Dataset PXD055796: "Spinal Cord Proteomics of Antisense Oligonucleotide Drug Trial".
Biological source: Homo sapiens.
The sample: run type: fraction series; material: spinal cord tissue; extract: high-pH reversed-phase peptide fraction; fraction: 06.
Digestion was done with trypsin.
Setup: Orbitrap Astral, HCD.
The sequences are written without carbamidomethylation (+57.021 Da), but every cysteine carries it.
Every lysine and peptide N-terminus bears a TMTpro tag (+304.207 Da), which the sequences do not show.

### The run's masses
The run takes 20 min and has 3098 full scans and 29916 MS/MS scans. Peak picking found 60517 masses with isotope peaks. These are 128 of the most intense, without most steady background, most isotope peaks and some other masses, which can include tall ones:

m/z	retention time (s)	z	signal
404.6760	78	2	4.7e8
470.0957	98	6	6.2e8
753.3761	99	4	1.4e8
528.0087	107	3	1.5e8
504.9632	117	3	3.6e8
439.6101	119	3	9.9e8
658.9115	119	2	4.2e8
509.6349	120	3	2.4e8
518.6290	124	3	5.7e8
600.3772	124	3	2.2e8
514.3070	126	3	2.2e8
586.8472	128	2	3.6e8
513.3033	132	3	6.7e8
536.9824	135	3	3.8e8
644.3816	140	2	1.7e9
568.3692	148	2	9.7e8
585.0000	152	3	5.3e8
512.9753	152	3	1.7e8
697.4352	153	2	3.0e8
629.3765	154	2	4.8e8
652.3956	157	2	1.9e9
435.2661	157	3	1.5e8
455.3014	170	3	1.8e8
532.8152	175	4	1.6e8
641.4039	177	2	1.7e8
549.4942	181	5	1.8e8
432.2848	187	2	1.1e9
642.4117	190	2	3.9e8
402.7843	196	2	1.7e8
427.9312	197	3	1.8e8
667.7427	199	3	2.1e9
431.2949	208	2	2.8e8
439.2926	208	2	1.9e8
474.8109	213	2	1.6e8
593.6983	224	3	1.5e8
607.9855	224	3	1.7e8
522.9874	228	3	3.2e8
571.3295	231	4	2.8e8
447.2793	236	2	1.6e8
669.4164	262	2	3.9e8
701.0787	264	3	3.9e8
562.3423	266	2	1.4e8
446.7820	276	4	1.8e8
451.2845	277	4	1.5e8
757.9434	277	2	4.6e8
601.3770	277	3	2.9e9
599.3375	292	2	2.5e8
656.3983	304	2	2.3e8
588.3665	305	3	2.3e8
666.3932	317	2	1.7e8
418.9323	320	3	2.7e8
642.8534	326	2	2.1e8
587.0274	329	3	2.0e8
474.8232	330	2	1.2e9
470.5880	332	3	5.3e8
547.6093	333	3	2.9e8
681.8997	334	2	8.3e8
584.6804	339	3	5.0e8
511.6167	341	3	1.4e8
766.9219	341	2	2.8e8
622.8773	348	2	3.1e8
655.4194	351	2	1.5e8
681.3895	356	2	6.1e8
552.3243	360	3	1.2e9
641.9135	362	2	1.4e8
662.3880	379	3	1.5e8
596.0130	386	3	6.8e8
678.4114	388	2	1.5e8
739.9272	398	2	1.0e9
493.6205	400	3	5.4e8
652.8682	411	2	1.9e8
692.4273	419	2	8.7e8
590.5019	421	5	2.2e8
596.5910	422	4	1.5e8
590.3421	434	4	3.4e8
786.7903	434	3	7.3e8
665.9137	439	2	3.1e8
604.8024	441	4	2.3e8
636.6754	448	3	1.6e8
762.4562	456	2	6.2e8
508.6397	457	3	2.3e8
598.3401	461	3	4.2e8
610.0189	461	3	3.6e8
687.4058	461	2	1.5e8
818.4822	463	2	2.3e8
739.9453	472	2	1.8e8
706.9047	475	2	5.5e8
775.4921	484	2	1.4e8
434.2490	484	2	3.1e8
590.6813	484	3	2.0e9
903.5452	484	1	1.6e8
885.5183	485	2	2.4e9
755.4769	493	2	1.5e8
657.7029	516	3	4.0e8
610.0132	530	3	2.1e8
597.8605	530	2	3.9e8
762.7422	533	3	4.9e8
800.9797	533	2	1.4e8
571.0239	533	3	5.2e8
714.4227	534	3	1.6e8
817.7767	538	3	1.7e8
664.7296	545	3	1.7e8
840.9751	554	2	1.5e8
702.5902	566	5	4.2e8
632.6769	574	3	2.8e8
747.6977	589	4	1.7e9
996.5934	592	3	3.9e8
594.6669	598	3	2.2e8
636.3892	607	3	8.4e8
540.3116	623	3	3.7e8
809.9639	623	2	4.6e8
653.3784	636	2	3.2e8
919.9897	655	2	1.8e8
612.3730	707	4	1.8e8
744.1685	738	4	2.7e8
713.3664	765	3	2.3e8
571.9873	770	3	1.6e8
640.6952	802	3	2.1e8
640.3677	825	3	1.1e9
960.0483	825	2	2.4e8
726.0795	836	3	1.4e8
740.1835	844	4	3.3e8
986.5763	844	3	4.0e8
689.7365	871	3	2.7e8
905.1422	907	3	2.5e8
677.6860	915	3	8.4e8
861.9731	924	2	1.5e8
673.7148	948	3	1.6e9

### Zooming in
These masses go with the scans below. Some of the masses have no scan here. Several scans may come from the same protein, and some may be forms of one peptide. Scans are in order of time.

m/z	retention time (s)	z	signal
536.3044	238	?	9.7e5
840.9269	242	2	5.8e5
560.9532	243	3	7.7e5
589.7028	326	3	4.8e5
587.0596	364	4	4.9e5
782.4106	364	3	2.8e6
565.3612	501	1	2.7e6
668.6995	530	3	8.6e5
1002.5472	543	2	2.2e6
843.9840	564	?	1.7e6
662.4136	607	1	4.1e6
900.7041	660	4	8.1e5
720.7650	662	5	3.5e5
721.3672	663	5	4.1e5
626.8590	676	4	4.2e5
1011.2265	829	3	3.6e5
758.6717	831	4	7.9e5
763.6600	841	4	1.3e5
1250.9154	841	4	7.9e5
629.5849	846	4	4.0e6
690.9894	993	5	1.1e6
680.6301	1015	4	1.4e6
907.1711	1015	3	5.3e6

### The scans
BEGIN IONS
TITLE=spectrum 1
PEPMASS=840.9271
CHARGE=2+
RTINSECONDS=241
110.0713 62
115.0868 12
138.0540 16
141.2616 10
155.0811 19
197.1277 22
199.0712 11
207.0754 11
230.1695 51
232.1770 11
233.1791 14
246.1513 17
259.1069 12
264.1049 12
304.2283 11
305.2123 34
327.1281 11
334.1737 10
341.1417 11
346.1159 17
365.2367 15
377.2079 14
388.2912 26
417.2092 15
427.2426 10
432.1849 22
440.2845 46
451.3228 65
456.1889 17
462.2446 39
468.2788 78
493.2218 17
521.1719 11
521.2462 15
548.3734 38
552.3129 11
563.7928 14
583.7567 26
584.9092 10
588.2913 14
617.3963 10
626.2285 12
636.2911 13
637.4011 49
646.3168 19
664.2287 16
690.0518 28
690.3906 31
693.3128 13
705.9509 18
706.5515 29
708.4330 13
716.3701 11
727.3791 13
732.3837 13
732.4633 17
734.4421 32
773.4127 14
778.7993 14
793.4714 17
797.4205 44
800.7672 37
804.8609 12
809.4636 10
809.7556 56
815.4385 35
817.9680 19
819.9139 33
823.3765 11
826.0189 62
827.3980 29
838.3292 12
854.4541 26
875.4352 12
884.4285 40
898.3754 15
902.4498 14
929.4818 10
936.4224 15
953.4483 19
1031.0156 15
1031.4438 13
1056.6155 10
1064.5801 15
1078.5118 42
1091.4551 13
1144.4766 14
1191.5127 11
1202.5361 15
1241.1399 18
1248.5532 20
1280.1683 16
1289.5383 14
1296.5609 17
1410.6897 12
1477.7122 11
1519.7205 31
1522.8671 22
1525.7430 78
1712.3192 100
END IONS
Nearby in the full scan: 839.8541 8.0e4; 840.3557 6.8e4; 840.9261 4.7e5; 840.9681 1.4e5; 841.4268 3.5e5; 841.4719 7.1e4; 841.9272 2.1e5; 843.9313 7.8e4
Top hit: YACQGCWK, high, 99%
Annotation: y1 451.32 | y2 637.40 | y4 854.45 | b1 468.28 | b5 884.43 | a1 440.28

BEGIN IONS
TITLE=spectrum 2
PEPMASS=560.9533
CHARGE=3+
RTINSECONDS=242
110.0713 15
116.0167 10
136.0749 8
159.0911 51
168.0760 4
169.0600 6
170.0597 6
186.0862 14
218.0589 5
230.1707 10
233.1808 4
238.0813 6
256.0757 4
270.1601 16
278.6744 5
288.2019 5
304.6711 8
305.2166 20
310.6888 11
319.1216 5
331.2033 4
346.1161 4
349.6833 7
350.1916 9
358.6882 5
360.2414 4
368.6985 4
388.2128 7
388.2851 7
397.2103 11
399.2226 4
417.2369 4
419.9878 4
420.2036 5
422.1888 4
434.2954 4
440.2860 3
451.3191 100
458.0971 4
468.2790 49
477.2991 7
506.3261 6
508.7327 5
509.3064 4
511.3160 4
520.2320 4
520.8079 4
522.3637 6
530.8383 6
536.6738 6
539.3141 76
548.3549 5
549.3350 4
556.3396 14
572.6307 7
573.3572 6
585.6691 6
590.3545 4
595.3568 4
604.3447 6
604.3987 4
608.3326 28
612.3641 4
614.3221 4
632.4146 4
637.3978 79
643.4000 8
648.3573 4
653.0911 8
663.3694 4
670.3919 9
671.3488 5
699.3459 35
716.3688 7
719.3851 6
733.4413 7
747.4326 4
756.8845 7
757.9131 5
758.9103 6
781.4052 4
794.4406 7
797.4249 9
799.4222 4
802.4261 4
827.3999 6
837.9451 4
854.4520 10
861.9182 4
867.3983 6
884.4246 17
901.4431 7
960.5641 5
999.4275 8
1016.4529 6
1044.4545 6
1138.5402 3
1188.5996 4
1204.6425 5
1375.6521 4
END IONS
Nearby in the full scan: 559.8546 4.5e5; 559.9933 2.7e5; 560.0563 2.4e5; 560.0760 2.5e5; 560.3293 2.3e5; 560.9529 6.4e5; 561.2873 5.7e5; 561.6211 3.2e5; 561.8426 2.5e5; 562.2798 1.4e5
Same neutral mass as scan 1, in a different charge state and at about the same time. The peaks in common include scan 1's b1, b5, y1, y2 and y4.
Top hit: YACQGCWK, high, 99%
Annotation: y1 451.32 | y2 637.40 | y3 797.42 | y3++ 399.22 | y4 854.45 | b1 468.28 | b2 539.31 | b3 699.35 | b4 827.40 | b5 884.42 | b6 1044.45 | y1-NH3 434.30 | y2-NH3++ 310.69 | b5-NH3 867.40 | a1 440.29 | a2 511.32 | a3 671.35 | a6 1016.45 | int. QG 186.09 | int. GC 218.06 | int. CQG 346.12 | imm Y 136.07 | imm W 159.09 | tag ion 305.22

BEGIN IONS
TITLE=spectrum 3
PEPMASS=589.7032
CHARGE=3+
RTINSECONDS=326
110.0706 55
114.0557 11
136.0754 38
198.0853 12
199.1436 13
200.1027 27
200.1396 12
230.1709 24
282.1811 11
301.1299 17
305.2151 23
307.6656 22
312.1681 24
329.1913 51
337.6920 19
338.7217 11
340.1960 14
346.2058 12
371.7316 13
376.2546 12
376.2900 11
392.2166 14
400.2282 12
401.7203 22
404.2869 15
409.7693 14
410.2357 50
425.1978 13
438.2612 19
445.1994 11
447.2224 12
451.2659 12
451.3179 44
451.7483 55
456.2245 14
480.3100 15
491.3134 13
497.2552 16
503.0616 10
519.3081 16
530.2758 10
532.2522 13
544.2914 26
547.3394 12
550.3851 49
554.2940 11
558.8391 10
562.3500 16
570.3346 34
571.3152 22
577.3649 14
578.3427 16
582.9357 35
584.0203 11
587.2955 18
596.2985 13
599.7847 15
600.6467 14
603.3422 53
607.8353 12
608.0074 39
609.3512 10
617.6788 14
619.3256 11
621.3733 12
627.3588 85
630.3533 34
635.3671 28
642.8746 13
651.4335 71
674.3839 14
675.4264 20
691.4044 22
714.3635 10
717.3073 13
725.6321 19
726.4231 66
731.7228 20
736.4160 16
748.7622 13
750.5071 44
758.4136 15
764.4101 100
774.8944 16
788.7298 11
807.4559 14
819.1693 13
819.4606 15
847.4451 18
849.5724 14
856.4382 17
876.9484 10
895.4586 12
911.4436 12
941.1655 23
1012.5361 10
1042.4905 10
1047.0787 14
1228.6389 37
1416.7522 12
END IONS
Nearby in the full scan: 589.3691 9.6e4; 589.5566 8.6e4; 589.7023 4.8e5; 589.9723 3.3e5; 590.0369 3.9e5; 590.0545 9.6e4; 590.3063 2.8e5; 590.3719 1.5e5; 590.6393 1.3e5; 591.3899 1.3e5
Top hit: none found

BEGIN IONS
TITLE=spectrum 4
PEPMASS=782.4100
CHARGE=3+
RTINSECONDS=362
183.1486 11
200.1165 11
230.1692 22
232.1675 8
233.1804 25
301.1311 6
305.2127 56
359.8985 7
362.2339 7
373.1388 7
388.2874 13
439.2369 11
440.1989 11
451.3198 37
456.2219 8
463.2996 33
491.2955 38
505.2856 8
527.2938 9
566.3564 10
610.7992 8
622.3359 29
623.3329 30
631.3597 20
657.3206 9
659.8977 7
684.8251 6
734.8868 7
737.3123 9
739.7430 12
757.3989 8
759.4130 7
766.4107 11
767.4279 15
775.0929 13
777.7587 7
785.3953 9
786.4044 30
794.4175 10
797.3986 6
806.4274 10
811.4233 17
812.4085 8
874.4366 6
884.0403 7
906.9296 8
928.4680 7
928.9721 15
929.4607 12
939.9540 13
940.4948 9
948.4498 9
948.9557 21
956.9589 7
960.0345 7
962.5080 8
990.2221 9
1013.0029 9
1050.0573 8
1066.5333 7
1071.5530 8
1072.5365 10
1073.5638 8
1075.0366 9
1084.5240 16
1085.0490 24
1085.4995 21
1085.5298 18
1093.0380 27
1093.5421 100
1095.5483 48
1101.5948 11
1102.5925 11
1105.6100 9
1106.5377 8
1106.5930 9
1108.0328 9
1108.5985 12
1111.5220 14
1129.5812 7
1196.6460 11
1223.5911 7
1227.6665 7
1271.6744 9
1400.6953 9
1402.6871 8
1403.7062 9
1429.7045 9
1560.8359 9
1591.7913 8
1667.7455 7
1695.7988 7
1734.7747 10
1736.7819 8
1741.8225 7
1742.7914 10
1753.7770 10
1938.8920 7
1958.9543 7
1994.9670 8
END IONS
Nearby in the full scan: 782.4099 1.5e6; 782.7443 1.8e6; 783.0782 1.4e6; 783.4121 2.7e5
Top hit: WMYPSDRPLQSNDK, high, 99%
Annotation: y1 451.32 | y2 566.36 | y4 767.43 | y7 1105.61 | y8++ 631.36 | y11 1560.84 | b1 491.30 | b2 622.34 | b3 785.40 | b6 1084.52 | y5-H2O++ 439.24 | b7-NH3 1223.59 | a1 463.30 | a3 757.40 | tag ion 305.21 | b6 iso1 1085.53

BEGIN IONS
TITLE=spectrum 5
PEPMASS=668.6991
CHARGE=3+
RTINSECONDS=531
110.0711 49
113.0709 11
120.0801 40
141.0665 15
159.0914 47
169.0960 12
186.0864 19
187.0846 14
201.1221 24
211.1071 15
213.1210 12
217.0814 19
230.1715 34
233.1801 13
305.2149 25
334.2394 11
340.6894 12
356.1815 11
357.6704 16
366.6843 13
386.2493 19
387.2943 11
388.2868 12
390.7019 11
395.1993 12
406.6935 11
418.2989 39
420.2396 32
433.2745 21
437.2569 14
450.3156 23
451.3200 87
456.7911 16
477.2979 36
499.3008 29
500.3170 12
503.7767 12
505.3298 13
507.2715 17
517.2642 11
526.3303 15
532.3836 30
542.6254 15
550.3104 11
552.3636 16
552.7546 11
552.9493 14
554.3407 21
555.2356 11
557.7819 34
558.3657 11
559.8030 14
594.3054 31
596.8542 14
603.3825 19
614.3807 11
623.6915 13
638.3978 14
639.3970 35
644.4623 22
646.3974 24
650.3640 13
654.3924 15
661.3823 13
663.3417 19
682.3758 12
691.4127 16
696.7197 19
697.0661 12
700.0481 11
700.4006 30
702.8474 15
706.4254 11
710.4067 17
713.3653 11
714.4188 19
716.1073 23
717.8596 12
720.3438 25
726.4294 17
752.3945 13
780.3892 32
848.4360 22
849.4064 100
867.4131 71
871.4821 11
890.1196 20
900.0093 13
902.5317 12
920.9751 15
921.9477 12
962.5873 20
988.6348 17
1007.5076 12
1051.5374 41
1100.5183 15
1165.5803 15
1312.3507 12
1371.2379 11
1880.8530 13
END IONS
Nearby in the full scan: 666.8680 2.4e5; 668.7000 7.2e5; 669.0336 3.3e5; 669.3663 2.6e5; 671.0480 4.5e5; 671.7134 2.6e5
Top hit: SDSWSLANLSSTK, high, 99%
Annotation: y1 451.32 | y2 552.36 | y3 639.40 | y4 726.43 | b2 507.27 | b3 594.31 | b4 780.39 | b5 867.41 | b7 1051.54 | b8 1165.58 | b5-H2O 849.41 | imm W 159.09 | tag ion 305.21

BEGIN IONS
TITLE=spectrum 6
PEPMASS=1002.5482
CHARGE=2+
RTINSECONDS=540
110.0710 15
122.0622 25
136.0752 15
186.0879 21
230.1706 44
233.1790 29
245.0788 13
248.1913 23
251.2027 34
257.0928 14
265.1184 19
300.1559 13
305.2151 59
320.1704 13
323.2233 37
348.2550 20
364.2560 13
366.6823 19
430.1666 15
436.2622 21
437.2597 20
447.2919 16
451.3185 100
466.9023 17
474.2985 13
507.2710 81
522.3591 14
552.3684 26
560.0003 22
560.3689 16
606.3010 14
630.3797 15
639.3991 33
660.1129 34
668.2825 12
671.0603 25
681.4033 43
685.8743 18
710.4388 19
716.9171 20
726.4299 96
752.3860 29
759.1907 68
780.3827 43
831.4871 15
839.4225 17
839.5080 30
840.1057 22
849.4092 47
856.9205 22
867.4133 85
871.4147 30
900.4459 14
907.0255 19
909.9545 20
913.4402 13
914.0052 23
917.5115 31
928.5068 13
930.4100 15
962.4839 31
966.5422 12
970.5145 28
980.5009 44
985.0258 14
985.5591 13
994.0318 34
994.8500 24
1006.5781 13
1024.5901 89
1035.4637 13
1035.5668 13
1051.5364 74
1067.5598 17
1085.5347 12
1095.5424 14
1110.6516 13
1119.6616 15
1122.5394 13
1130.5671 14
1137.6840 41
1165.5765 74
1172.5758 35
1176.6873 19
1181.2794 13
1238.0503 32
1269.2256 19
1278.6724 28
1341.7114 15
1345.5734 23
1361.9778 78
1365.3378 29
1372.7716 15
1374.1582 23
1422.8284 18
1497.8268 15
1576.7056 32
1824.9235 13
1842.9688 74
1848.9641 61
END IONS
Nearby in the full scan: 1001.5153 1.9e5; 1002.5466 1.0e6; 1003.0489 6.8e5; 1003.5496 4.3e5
The same neutral mass as scan 5, at another charge and at about the same time. The peaks in common include scan 5's b4, b5, b7, b8, y1, y2, y3 and y4.
Top hit: SDSWSLANLSSTK, high, 99%
Annotation: y1 451.32 | y2 552.37 | y3 639.40 | y4 726.43 | y5 839.51 | y7 1024.59 | y8 1137.68 | y11 1497.83 | b2 507.27 | b4 780.38 | b5 867.41 | b6 980.50 | b7 1051.54 | b8 1165.58 | b9 1278.67 | y7-H2O 1006.58 | y8-H2O 1119.66 | b5-H2O 849.41 | b6-H2O 962.48 | a1 364.26 | a4 752.39 | a5 839.42 | precursor-NH3++ 994.03 | tag ion 305.22

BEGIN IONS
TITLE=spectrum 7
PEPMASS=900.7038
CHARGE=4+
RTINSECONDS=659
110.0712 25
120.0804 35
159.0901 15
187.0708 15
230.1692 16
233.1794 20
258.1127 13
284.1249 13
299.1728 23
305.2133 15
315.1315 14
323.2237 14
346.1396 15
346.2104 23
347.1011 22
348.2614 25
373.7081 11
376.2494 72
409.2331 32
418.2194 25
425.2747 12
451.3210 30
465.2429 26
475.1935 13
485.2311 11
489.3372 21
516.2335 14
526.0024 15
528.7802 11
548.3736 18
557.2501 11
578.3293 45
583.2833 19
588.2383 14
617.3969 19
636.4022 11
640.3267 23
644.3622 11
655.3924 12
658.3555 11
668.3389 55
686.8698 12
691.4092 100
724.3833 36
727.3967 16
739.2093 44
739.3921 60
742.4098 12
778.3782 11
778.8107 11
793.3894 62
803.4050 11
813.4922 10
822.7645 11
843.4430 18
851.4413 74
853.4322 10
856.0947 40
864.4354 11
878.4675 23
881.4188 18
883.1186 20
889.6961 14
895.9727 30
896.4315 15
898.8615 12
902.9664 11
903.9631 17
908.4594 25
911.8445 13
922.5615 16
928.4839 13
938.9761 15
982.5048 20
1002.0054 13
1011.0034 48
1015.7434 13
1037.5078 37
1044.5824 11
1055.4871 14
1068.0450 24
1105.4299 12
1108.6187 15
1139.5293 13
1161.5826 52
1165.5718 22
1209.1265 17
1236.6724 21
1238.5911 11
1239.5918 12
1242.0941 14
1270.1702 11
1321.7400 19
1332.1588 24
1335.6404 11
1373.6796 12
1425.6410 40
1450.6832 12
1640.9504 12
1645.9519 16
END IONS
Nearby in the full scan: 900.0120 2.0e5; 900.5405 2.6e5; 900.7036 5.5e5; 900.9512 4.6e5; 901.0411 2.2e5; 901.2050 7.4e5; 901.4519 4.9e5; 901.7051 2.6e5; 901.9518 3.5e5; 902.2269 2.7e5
Top hit: CILCGEQLGMLGSACVVCEDCKK, high, 99%
Annotation: y1 451.32 | y5++ 644.36 | y6++ 724.38 | y10++ 938.98 | y11++ 982.50 | y12++ 1011.00 | y15++ 1161.58 | b1 465.24 | b2 578.33 | b3 691.41 | b4 851.44 | b5 908.46 | b6 1037.51 | b7 1165.57 | y12-H2O++ 1002.01 | y16-H2O++ 1209.13 | precursor-NH3++++ 896.43 | int. QLG 299.17 | int. GEQ 315.13 | int. CGE 347.10 | tag ion 305.21

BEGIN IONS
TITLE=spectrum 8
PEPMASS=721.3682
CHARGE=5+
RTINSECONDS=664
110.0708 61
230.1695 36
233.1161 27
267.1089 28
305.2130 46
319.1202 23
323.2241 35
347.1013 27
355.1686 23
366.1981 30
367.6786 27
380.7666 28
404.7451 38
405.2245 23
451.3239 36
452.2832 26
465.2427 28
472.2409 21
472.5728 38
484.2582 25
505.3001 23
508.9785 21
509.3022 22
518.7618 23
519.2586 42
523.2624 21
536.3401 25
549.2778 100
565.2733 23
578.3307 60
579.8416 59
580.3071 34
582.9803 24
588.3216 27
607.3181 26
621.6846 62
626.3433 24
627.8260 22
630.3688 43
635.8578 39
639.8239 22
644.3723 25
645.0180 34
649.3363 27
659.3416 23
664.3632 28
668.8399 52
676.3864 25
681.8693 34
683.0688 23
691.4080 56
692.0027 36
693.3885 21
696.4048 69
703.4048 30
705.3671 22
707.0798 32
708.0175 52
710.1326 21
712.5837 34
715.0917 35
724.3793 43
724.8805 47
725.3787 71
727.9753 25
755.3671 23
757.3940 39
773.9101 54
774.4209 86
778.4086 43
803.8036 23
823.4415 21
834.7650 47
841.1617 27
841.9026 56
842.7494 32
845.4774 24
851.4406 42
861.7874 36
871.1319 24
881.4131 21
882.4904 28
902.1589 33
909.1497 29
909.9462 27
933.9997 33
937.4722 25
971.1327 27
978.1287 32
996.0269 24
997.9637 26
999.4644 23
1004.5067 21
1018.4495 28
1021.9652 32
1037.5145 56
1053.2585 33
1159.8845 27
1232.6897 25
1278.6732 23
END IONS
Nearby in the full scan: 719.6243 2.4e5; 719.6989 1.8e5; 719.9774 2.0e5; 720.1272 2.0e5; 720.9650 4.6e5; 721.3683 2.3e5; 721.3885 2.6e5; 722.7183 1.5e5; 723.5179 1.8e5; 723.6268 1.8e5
Top hit: CILCGEQLGMLGSACVVCEDCKK via the M+3 peak, high, 98%
Annotation: y1 451.32 | y4++ 579.84 | y5++ 644.37 | y6++ 724.38 | y7++ 773.91 | y8++ 823.44 | b1 465.24 | b2 578.33 | b3 691.41 | b4 851.44 | b6 1037.51 | b8 1278.67 | y5-NH3++ 635.86 | tag ion 305.21 | y6++ iso1 724.88 | y6++ iso2 725.38

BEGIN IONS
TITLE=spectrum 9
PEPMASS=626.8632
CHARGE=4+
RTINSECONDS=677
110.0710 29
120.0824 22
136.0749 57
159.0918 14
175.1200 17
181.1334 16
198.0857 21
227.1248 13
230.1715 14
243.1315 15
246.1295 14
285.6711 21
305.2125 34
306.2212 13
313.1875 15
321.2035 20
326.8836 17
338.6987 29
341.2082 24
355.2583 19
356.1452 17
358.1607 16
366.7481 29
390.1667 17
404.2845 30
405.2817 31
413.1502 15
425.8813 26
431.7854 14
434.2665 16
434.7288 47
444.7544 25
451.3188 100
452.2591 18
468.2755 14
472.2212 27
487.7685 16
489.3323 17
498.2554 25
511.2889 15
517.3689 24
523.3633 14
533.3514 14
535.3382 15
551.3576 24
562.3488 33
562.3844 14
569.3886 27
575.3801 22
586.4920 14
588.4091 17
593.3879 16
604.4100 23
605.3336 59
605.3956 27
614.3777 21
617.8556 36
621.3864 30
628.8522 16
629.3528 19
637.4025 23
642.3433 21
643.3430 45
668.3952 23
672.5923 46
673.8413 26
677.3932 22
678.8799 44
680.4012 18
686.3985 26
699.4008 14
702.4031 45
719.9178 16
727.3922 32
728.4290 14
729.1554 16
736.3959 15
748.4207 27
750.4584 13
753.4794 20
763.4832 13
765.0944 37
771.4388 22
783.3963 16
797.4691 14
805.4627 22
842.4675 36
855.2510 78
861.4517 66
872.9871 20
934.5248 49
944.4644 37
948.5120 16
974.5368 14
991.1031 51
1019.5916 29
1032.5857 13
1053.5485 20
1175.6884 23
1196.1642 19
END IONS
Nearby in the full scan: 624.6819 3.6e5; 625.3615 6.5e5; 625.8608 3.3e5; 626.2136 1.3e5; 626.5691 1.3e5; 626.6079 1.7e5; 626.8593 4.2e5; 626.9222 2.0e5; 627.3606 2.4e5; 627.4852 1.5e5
Top hit: AIAYNHPDVVSVILEQK, very low, 35%
Annotation: y1 451.32 | b2 489.33 | b6 974.54 | b6++ 487.77 | b9++ 643.34 | b11++ 736.40 | b13++ 842.47 | y2-NH3 562.35 | b11-H2O++ 727.39 | imm H 110.07 | imm Y 136.07 | tag ion 305.21

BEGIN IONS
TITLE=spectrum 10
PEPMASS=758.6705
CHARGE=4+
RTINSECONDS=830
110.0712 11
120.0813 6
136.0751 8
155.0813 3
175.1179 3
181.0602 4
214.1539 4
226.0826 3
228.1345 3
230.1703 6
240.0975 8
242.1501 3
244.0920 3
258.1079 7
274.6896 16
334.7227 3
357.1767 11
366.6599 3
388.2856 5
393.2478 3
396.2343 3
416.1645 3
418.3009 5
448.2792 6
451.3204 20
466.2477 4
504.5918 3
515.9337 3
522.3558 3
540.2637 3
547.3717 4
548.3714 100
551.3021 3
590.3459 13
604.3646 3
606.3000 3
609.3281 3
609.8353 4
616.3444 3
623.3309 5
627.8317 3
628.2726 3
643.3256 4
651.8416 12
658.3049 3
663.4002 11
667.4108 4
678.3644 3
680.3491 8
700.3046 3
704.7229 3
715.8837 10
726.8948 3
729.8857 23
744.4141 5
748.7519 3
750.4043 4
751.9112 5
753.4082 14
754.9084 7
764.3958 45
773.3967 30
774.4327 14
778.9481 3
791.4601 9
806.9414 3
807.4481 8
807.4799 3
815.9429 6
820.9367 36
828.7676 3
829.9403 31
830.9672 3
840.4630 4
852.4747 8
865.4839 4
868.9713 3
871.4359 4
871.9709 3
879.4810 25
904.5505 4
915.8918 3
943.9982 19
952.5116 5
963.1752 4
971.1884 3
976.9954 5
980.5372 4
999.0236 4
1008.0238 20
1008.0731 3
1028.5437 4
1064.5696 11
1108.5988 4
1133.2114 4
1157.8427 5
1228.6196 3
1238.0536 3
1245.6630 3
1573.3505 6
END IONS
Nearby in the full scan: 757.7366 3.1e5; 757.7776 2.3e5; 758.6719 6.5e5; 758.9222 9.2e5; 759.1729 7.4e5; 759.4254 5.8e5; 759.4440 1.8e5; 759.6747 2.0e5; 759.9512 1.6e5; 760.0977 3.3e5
Top hit: IGDYVQQHGGVSLVEQLLQDPK, high, 99%
Annotation: y1 451.32 | y2 548.37 | y2++ 274.69 | y3 663.40 | y4 791.46 | y4++ 396.23 | y5 904.55 | b1 418.30 | b3 590.35 | b4 753.41 | b5 852.47 | b6 980.54 | b7 1108.60 | b8 1245.66 | b8++ 623.33 | b9++ 651.84 | b10++ 680.35 | b11++ 729.89 | b12++ 773.40 | b13++ 829.94 | b14++ 879.48 | b15++ 944.00 | b16++ 1008.02 | b17++ 1064.57 | y4-NH3 774.43 | y11-NH3++ 778.95 | b8-NH3 1228.62 | b9-NH3++ 643.33 | b12-H2O++ 764.40 | b13-H2O++ 820.94 | b16-H2O++ 999.02 | int. QL-CO 214.15 | int. VQ 228.13 | int. EQ-H2O 240.10 | int. QL 242.15 | int. QD 244.09 | int. EQ 258.11 | int. VEQ 357.18 | imm H 110.07 | imm Y 136.08

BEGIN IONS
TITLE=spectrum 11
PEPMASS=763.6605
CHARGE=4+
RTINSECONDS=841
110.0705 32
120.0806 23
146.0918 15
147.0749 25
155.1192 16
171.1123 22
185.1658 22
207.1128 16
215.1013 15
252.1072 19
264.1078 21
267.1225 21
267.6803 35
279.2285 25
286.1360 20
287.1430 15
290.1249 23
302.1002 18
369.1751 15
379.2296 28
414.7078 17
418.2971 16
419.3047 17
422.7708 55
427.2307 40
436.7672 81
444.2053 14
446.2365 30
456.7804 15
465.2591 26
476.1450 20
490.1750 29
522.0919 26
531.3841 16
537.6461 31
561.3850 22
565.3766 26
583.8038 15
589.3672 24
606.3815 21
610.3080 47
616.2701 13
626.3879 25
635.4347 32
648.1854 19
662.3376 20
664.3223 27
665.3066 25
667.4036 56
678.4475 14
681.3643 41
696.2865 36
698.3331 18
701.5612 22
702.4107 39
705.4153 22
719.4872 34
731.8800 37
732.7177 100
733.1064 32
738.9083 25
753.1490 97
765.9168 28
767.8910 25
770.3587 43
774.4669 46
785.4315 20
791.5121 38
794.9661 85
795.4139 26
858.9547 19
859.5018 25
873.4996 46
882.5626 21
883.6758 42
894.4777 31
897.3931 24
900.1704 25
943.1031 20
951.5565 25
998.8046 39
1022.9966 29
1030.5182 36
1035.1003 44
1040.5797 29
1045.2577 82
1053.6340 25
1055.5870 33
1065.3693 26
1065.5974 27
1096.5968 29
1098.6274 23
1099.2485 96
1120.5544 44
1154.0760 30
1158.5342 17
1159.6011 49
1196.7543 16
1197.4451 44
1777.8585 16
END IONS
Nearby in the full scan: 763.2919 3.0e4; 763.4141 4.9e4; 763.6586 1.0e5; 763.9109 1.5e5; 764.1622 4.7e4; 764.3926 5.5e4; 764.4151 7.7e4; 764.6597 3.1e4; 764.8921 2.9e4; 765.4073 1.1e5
Top hit: no peptide assigned

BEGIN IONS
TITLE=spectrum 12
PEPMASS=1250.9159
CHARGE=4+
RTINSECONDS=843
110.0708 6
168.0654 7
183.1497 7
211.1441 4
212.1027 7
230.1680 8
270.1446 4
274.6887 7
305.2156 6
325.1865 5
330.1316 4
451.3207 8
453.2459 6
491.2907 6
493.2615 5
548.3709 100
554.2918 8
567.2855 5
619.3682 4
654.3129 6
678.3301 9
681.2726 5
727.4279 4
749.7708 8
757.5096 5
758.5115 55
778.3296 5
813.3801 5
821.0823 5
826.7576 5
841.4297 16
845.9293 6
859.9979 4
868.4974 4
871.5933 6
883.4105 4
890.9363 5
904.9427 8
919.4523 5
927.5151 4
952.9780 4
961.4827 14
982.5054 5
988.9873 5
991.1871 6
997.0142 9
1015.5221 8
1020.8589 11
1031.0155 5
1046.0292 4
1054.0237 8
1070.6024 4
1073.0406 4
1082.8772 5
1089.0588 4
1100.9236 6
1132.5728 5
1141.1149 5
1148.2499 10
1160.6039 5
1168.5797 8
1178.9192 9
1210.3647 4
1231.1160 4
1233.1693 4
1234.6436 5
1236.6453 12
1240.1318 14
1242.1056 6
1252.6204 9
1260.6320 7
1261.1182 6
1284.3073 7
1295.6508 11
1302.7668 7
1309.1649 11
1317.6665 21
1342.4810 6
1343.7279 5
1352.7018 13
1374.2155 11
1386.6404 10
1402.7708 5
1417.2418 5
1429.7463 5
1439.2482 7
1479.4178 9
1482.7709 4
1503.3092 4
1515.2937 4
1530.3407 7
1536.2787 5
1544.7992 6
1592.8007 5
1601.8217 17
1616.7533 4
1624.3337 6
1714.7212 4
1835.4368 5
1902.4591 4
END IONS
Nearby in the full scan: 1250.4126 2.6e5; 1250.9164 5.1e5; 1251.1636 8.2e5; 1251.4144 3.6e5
Top hit: WGETPLHTACRHGLAN[+0.9840]LTAELLQQGANPNLQTEEALPLPK via the M+2 peak, fairly high, 85%
Annotation: y1 451.32 | y2 548.37 | y2++ 274.69 | y4 758.51 | y5 871.59 | y31+++ 1234.64 | b1 491.29 | b16++ 1054.02 | b20++ 1261.12 | b21++ 1317.67 | b22++ 1374.22 | b25+++ 1020.86 | y13-H2O++ 868.50 | b7-H2O++ 554.29 | b20-NH3++ 1252.62 | b21-NH3++ 1309.16 | b23-NH3++ 1429.75 | int. PNL 325.19 | int. PNLQ 453.25 | imm H 110.07 | tag ion 305.22

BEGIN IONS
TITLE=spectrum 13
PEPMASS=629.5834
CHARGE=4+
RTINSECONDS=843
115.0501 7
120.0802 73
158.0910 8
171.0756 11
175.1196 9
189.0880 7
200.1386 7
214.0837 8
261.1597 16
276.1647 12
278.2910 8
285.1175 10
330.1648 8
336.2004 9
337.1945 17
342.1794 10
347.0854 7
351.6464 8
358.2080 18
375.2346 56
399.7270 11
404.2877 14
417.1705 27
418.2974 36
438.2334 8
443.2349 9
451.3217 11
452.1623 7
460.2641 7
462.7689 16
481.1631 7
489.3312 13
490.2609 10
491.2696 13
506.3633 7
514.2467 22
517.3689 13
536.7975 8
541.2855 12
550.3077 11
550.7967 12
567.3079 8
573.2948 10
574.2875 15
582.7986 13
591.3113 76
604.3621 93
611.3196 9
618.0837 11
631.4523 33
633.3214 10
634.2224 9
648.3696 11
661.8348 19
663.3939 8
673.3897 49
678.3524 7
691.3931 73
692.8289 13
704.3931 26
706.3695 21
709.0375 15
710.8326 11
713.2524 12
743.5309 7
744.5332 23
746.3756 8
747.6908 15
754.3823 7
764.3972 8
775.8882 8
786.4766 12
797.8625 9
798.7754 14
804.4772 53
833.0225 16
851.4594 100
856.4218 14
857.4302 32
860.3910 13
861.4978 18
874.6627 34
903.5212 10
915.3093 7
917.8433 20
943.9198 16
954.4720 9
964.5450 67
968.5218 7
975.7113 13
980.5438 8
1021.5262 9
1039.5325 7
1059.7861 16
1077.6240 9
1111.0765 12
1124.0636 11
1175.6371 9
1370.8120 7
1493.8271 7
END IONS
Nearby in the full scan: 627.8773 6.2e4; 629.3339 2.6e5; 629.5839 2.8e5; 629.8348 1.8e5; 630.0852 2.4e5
Top hit: IADSIGCSTNNILFLTDVTR via the M+1 peak, fairly high, 95%
Annotation: y1 175.12 | y2 276.16 | y3 375.23 | y4 490.26 | y5 591.31 | y6 704.39 | y7 851.46 | y8 964.55 | y9 1077.62 | b1 418.30 | b2 489.33 | b3 604.36 | b4 691.39 | b5 804.48 | b6 861.50 | b7 1021.53 | y1-NH3 158.09 | y3-NH3 358.21 | y5-H2O 573.29 | y5-NH3 574.29 | a4 663.39 | int. ST-H2O 171.08 | int. ST 189.09 | int. LF 261.16 | int. LTD 330.16 | int. NNI 342.18 | int. STNN 417.17 | imm F 120.08

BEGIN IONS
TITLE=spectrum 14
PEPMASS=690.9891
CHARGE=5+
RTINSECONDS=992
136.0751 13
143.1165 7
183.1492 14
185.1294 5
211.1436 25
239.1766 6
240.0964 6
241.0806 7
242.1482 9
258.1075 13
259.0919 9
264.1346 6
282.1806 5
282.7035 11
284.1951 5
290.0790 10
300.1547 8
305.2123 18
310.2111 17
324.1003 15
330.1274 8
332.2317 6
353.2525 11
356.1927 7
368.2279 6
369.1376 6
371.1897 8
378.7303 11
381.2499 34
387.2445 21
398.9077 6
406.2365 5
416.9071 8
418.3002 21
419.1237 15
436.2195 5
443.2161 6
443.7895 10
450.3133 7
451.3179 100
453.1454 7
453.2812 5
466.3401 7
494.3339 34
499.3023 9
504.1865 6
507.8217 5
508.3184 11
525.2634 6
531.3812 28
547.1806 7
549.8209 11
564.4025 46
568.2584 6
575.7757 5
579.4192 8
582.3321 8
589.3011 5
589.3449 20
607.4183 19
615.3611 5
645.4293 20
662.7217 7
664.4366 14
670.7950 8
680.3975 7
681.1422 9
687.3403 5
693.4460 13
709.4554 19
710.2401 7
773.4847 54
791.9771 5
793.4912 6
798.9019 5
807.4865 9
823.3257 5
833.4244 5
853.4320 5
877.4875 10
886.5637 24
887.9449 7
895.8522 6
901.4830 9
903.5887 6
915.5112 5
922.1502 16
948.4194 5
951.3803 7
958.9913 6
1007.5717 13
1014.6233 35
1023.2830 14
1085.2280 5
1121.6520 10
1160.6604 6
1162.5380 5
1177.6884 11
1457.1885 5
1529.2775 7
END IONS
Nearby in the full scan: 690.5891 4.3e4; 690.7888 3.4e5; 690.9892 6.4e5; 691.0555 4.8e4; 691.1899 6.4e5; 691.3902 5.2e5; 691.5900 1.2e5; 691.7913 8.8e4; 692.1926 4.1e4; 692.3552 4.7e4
Top hit: LLNQLQYCEEAGIPLVAIIGEQELK via the M+1 peak, high, 99%
Annotation: y1 451.32 | y2 564.40 | y2++ 282.70 | y3 693.45 | y6 1007.57 | y12++ 807.49 | b1 418.30 | b2 531.38 | b3 645.43 | b4 773.48 | b5 886.56 | b6 1014.62 | b7 1177.69 | b7-NH3 1160.66 | int. EAG-H2O 240.10 | int. AGI 242.15 | int. EAG 258.11 | int. LVA 284.20 | int. IGE 300.15 | int. PLV 310.21 | int. EEA 330.13 | int. LNQ 356.19 | int. QEL 371.19 | int. GIPL 381.25 | int. CEE 419.12 | int. YCE 453.15 | int. PLVAI 494.33 | int. PLVAII 607.42 | imm Y 136.08 | tag ion 305.21

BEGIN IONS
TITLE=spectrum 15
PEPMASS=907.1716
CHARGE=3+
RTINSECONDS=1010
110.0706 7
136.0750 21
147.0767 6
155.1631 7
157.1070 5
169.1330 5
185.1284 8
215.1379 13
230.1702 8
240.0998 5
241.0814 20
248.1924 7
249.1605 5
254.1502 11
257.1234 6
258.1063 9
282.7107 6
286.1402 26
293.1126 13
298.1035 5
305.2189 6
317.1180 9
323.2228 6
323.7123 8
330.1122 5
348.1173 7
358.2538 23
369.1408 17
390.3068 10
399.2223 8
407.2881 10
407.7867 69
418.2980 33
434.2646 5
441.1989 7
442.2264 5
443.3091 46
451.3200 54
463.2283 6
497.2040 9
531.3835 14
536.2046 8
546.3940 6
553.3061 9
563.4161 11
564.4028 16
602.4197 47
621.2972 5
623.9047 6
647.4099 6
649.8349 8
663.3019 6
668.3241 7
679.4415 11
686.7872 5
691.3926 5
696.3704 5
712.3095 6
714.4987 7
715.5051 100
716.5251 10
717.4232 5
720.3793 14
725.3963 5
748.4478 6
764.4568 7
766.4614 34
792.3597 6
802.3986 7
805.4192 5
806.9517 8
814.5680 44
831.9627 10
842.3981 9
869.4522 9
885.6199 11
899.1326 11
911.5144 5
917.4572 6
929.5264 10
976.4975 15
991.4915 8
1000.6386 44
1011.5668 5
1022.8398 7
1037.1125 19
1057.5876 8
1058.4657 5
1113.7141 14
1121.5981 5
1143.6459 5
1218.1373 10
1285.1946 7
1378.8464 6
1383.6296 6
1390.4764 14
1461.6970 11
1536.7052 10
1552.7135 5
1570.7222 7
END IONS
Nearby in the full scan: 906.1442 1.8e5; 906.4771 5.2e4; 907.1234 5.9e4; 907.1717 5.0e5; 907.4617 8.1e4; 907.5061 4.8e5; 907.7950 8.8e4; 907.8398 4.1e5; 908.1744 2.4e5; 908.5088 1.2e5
Top hit: LLAIVADLYEQEQYSDLK, high, 99%
Annotation: y1 451.32 | y2 564.40 | y2++ 282.71 | y3 679.44 | y4 766.46 | y5 929.53 | y6 1057.59 | b1 418.30 | b2 531.38 | b3 602.42 | b4 715.51 | b5 814.57 | b6 885.62 | b7 1000.64 | b8 1113.71 | y2-H2O 546.39 | y4-H2O 748.45 | y5-H2O 911.51 | a1 390.31 | int. VAD 286.14 | int. IVAD 399.22 | imm Y 136.08

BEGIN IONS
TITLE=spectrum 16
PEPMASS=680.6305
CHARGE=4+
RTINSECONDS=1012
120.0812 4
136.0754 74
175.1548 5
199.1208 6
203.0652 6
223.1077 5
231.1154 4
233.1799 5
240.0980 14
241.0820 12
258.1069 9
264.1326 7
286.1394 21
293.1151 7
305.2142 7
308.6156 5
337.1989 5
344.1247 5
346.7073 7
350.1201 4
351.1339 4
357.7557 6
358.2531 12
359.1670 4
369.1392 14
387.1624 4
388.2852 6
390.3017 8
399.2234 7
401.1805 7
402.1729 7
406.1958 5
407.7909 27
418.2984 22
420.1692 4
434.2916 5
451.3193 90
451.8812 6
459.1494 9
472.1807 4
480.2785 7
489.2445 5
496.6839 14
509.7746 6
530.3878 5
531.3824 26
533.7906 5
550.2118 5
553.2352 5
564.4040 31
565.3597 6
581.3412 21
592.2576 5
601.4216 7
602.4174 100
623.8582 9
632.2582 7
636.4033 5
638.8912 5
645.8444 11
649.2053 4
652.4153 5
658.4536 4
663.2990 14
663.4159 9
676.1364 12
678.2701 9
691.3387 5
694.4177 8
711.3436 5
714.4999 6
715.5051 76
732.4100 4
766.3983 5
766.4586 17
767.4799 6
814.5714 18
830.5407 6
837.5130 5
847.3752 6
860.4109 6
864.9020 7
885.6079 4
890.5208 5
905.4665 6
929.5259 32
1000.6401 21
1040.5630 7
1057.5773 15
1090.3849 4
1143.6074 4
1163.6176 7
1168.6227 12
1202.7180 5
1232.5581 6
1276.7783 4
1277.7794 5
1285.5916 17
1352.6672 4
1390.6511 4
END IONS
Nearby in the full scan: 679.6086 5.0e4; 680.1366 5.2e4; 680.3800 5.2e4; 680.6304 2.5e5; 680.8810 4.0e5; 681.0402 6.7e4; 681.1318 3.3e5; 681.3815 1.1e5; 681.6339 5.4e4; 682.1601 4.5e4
Same neutral mass as scan 15, at another charge and at about the same time. Shared peaks include that scan's b5, b6, b7, y1, y2, y4, y5 and y6.
Top hit: LLAIVADLYEQEQYSDLK, high, 99%
Annotation: y1 451.32 | y2 564.40 | y4 766.46 | y5 929.53 | y6 1057.58 | b1 418.30 | b2 531.38 | b3 602.42 | b4 715.51 | b5 814.57 | b6 885.61 | b7 1000.64 | b9 1276.78 | y1-NH3 434.29 | y6-NH3 1040.56 | y7-H2O 1168.62 | a1 390.30 | int. SD 203.07 | int. EQ-H2O 240.10 | int. EQ 258.11 | int. VAD 286.14 | int. YE 293.12 | int. IVAD 399.22 | int. LYE 406.20 | int. YEQE 550.21 | imm Y 136.08 | tag ion 305.21 | b9 iso1 1277.78

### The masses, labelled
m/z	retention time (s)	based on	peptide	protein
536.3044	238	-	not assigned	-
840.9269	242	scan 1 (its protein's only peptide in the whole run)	YACQGCWK	ZSCAN18 (rests on one peptide)
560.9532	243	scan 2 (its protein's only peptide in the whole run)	YACQGCWK	ZSCAN18 (rests on one peptide)
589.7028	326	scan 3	not assigned	-
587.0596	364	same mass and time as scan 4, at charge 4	WMYPSDRPLQSNDK	RPH3A
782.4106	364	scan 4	WMYPSDRPLQSNDK	RPH3A
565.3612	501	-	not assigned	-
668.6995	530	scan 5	SDSWSLANLSSTK	ANKFY1
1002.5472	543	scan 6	SDSWSLANLSSTK	ANKFY1
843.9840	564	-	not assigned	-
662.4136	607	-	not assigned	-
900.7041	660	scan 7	CILCGEQLGMLGSACVVCEDCKK	RPH3A
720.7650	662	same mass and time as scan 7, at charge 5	CILCGEQLGMLGSACVVCEDCKK	RPH3A
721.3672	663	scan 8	CILCGEQLGMLGSACVVCEDCKK via the M+3 peak	RPH3A
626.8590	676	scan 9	AIAYNHPDVVSVILEQK (only a guess)	ANKFY1, if the peptide is right
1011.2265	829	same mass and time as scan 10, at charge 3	IGDYVQQHGGVSLVEQLLQDPK	HARS1
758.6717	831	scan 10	IGDYVQQHGGVSLVEQLLQDPK	HARS1
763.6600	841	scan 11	not assigned	-
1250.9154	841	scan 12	WGETPLHTACRHGLAN[+0.9840]LTAELLQQGANPNLQTEEALPLPK via the M+2 peak	ANKFY1
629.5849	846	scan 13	IADSIGCSTNNILFLTDVTR via the M+1 peak	ENOPH1
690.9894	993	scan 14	LLNQLQYCEEAGIPLVAIIGEQELK via the M+1 peak	HARS1
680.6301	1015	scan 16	LLAIVADLYEQEQYSDLK	ANKFY1
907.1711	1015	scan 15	LLAIVADLYEQEQYSDLK	ANKFY1

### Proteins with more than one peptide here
- Scans 4, 7 and 8: 2 peptides of Rabphilin-3A (RPH3A, Q9Y2J0). These scans cover residues 13-26 and 98-120 of its 694 residues.
- Scans 5, 6, 12, 15 and 16: 3 peptides of Rabankyrin-5 (ANKFY1, Q9P2R3). These scans cover residues 54-71, 90-102 and 490-529 of its 1169 residues. Scan 9 may belong here too.
- Scans 10 and 14: 2 peptides of Histidine--tRNA ligase, cytoplasmic (HARS1, P12081). These scans cover residues 267-288 and 448-472 of its 509 residues.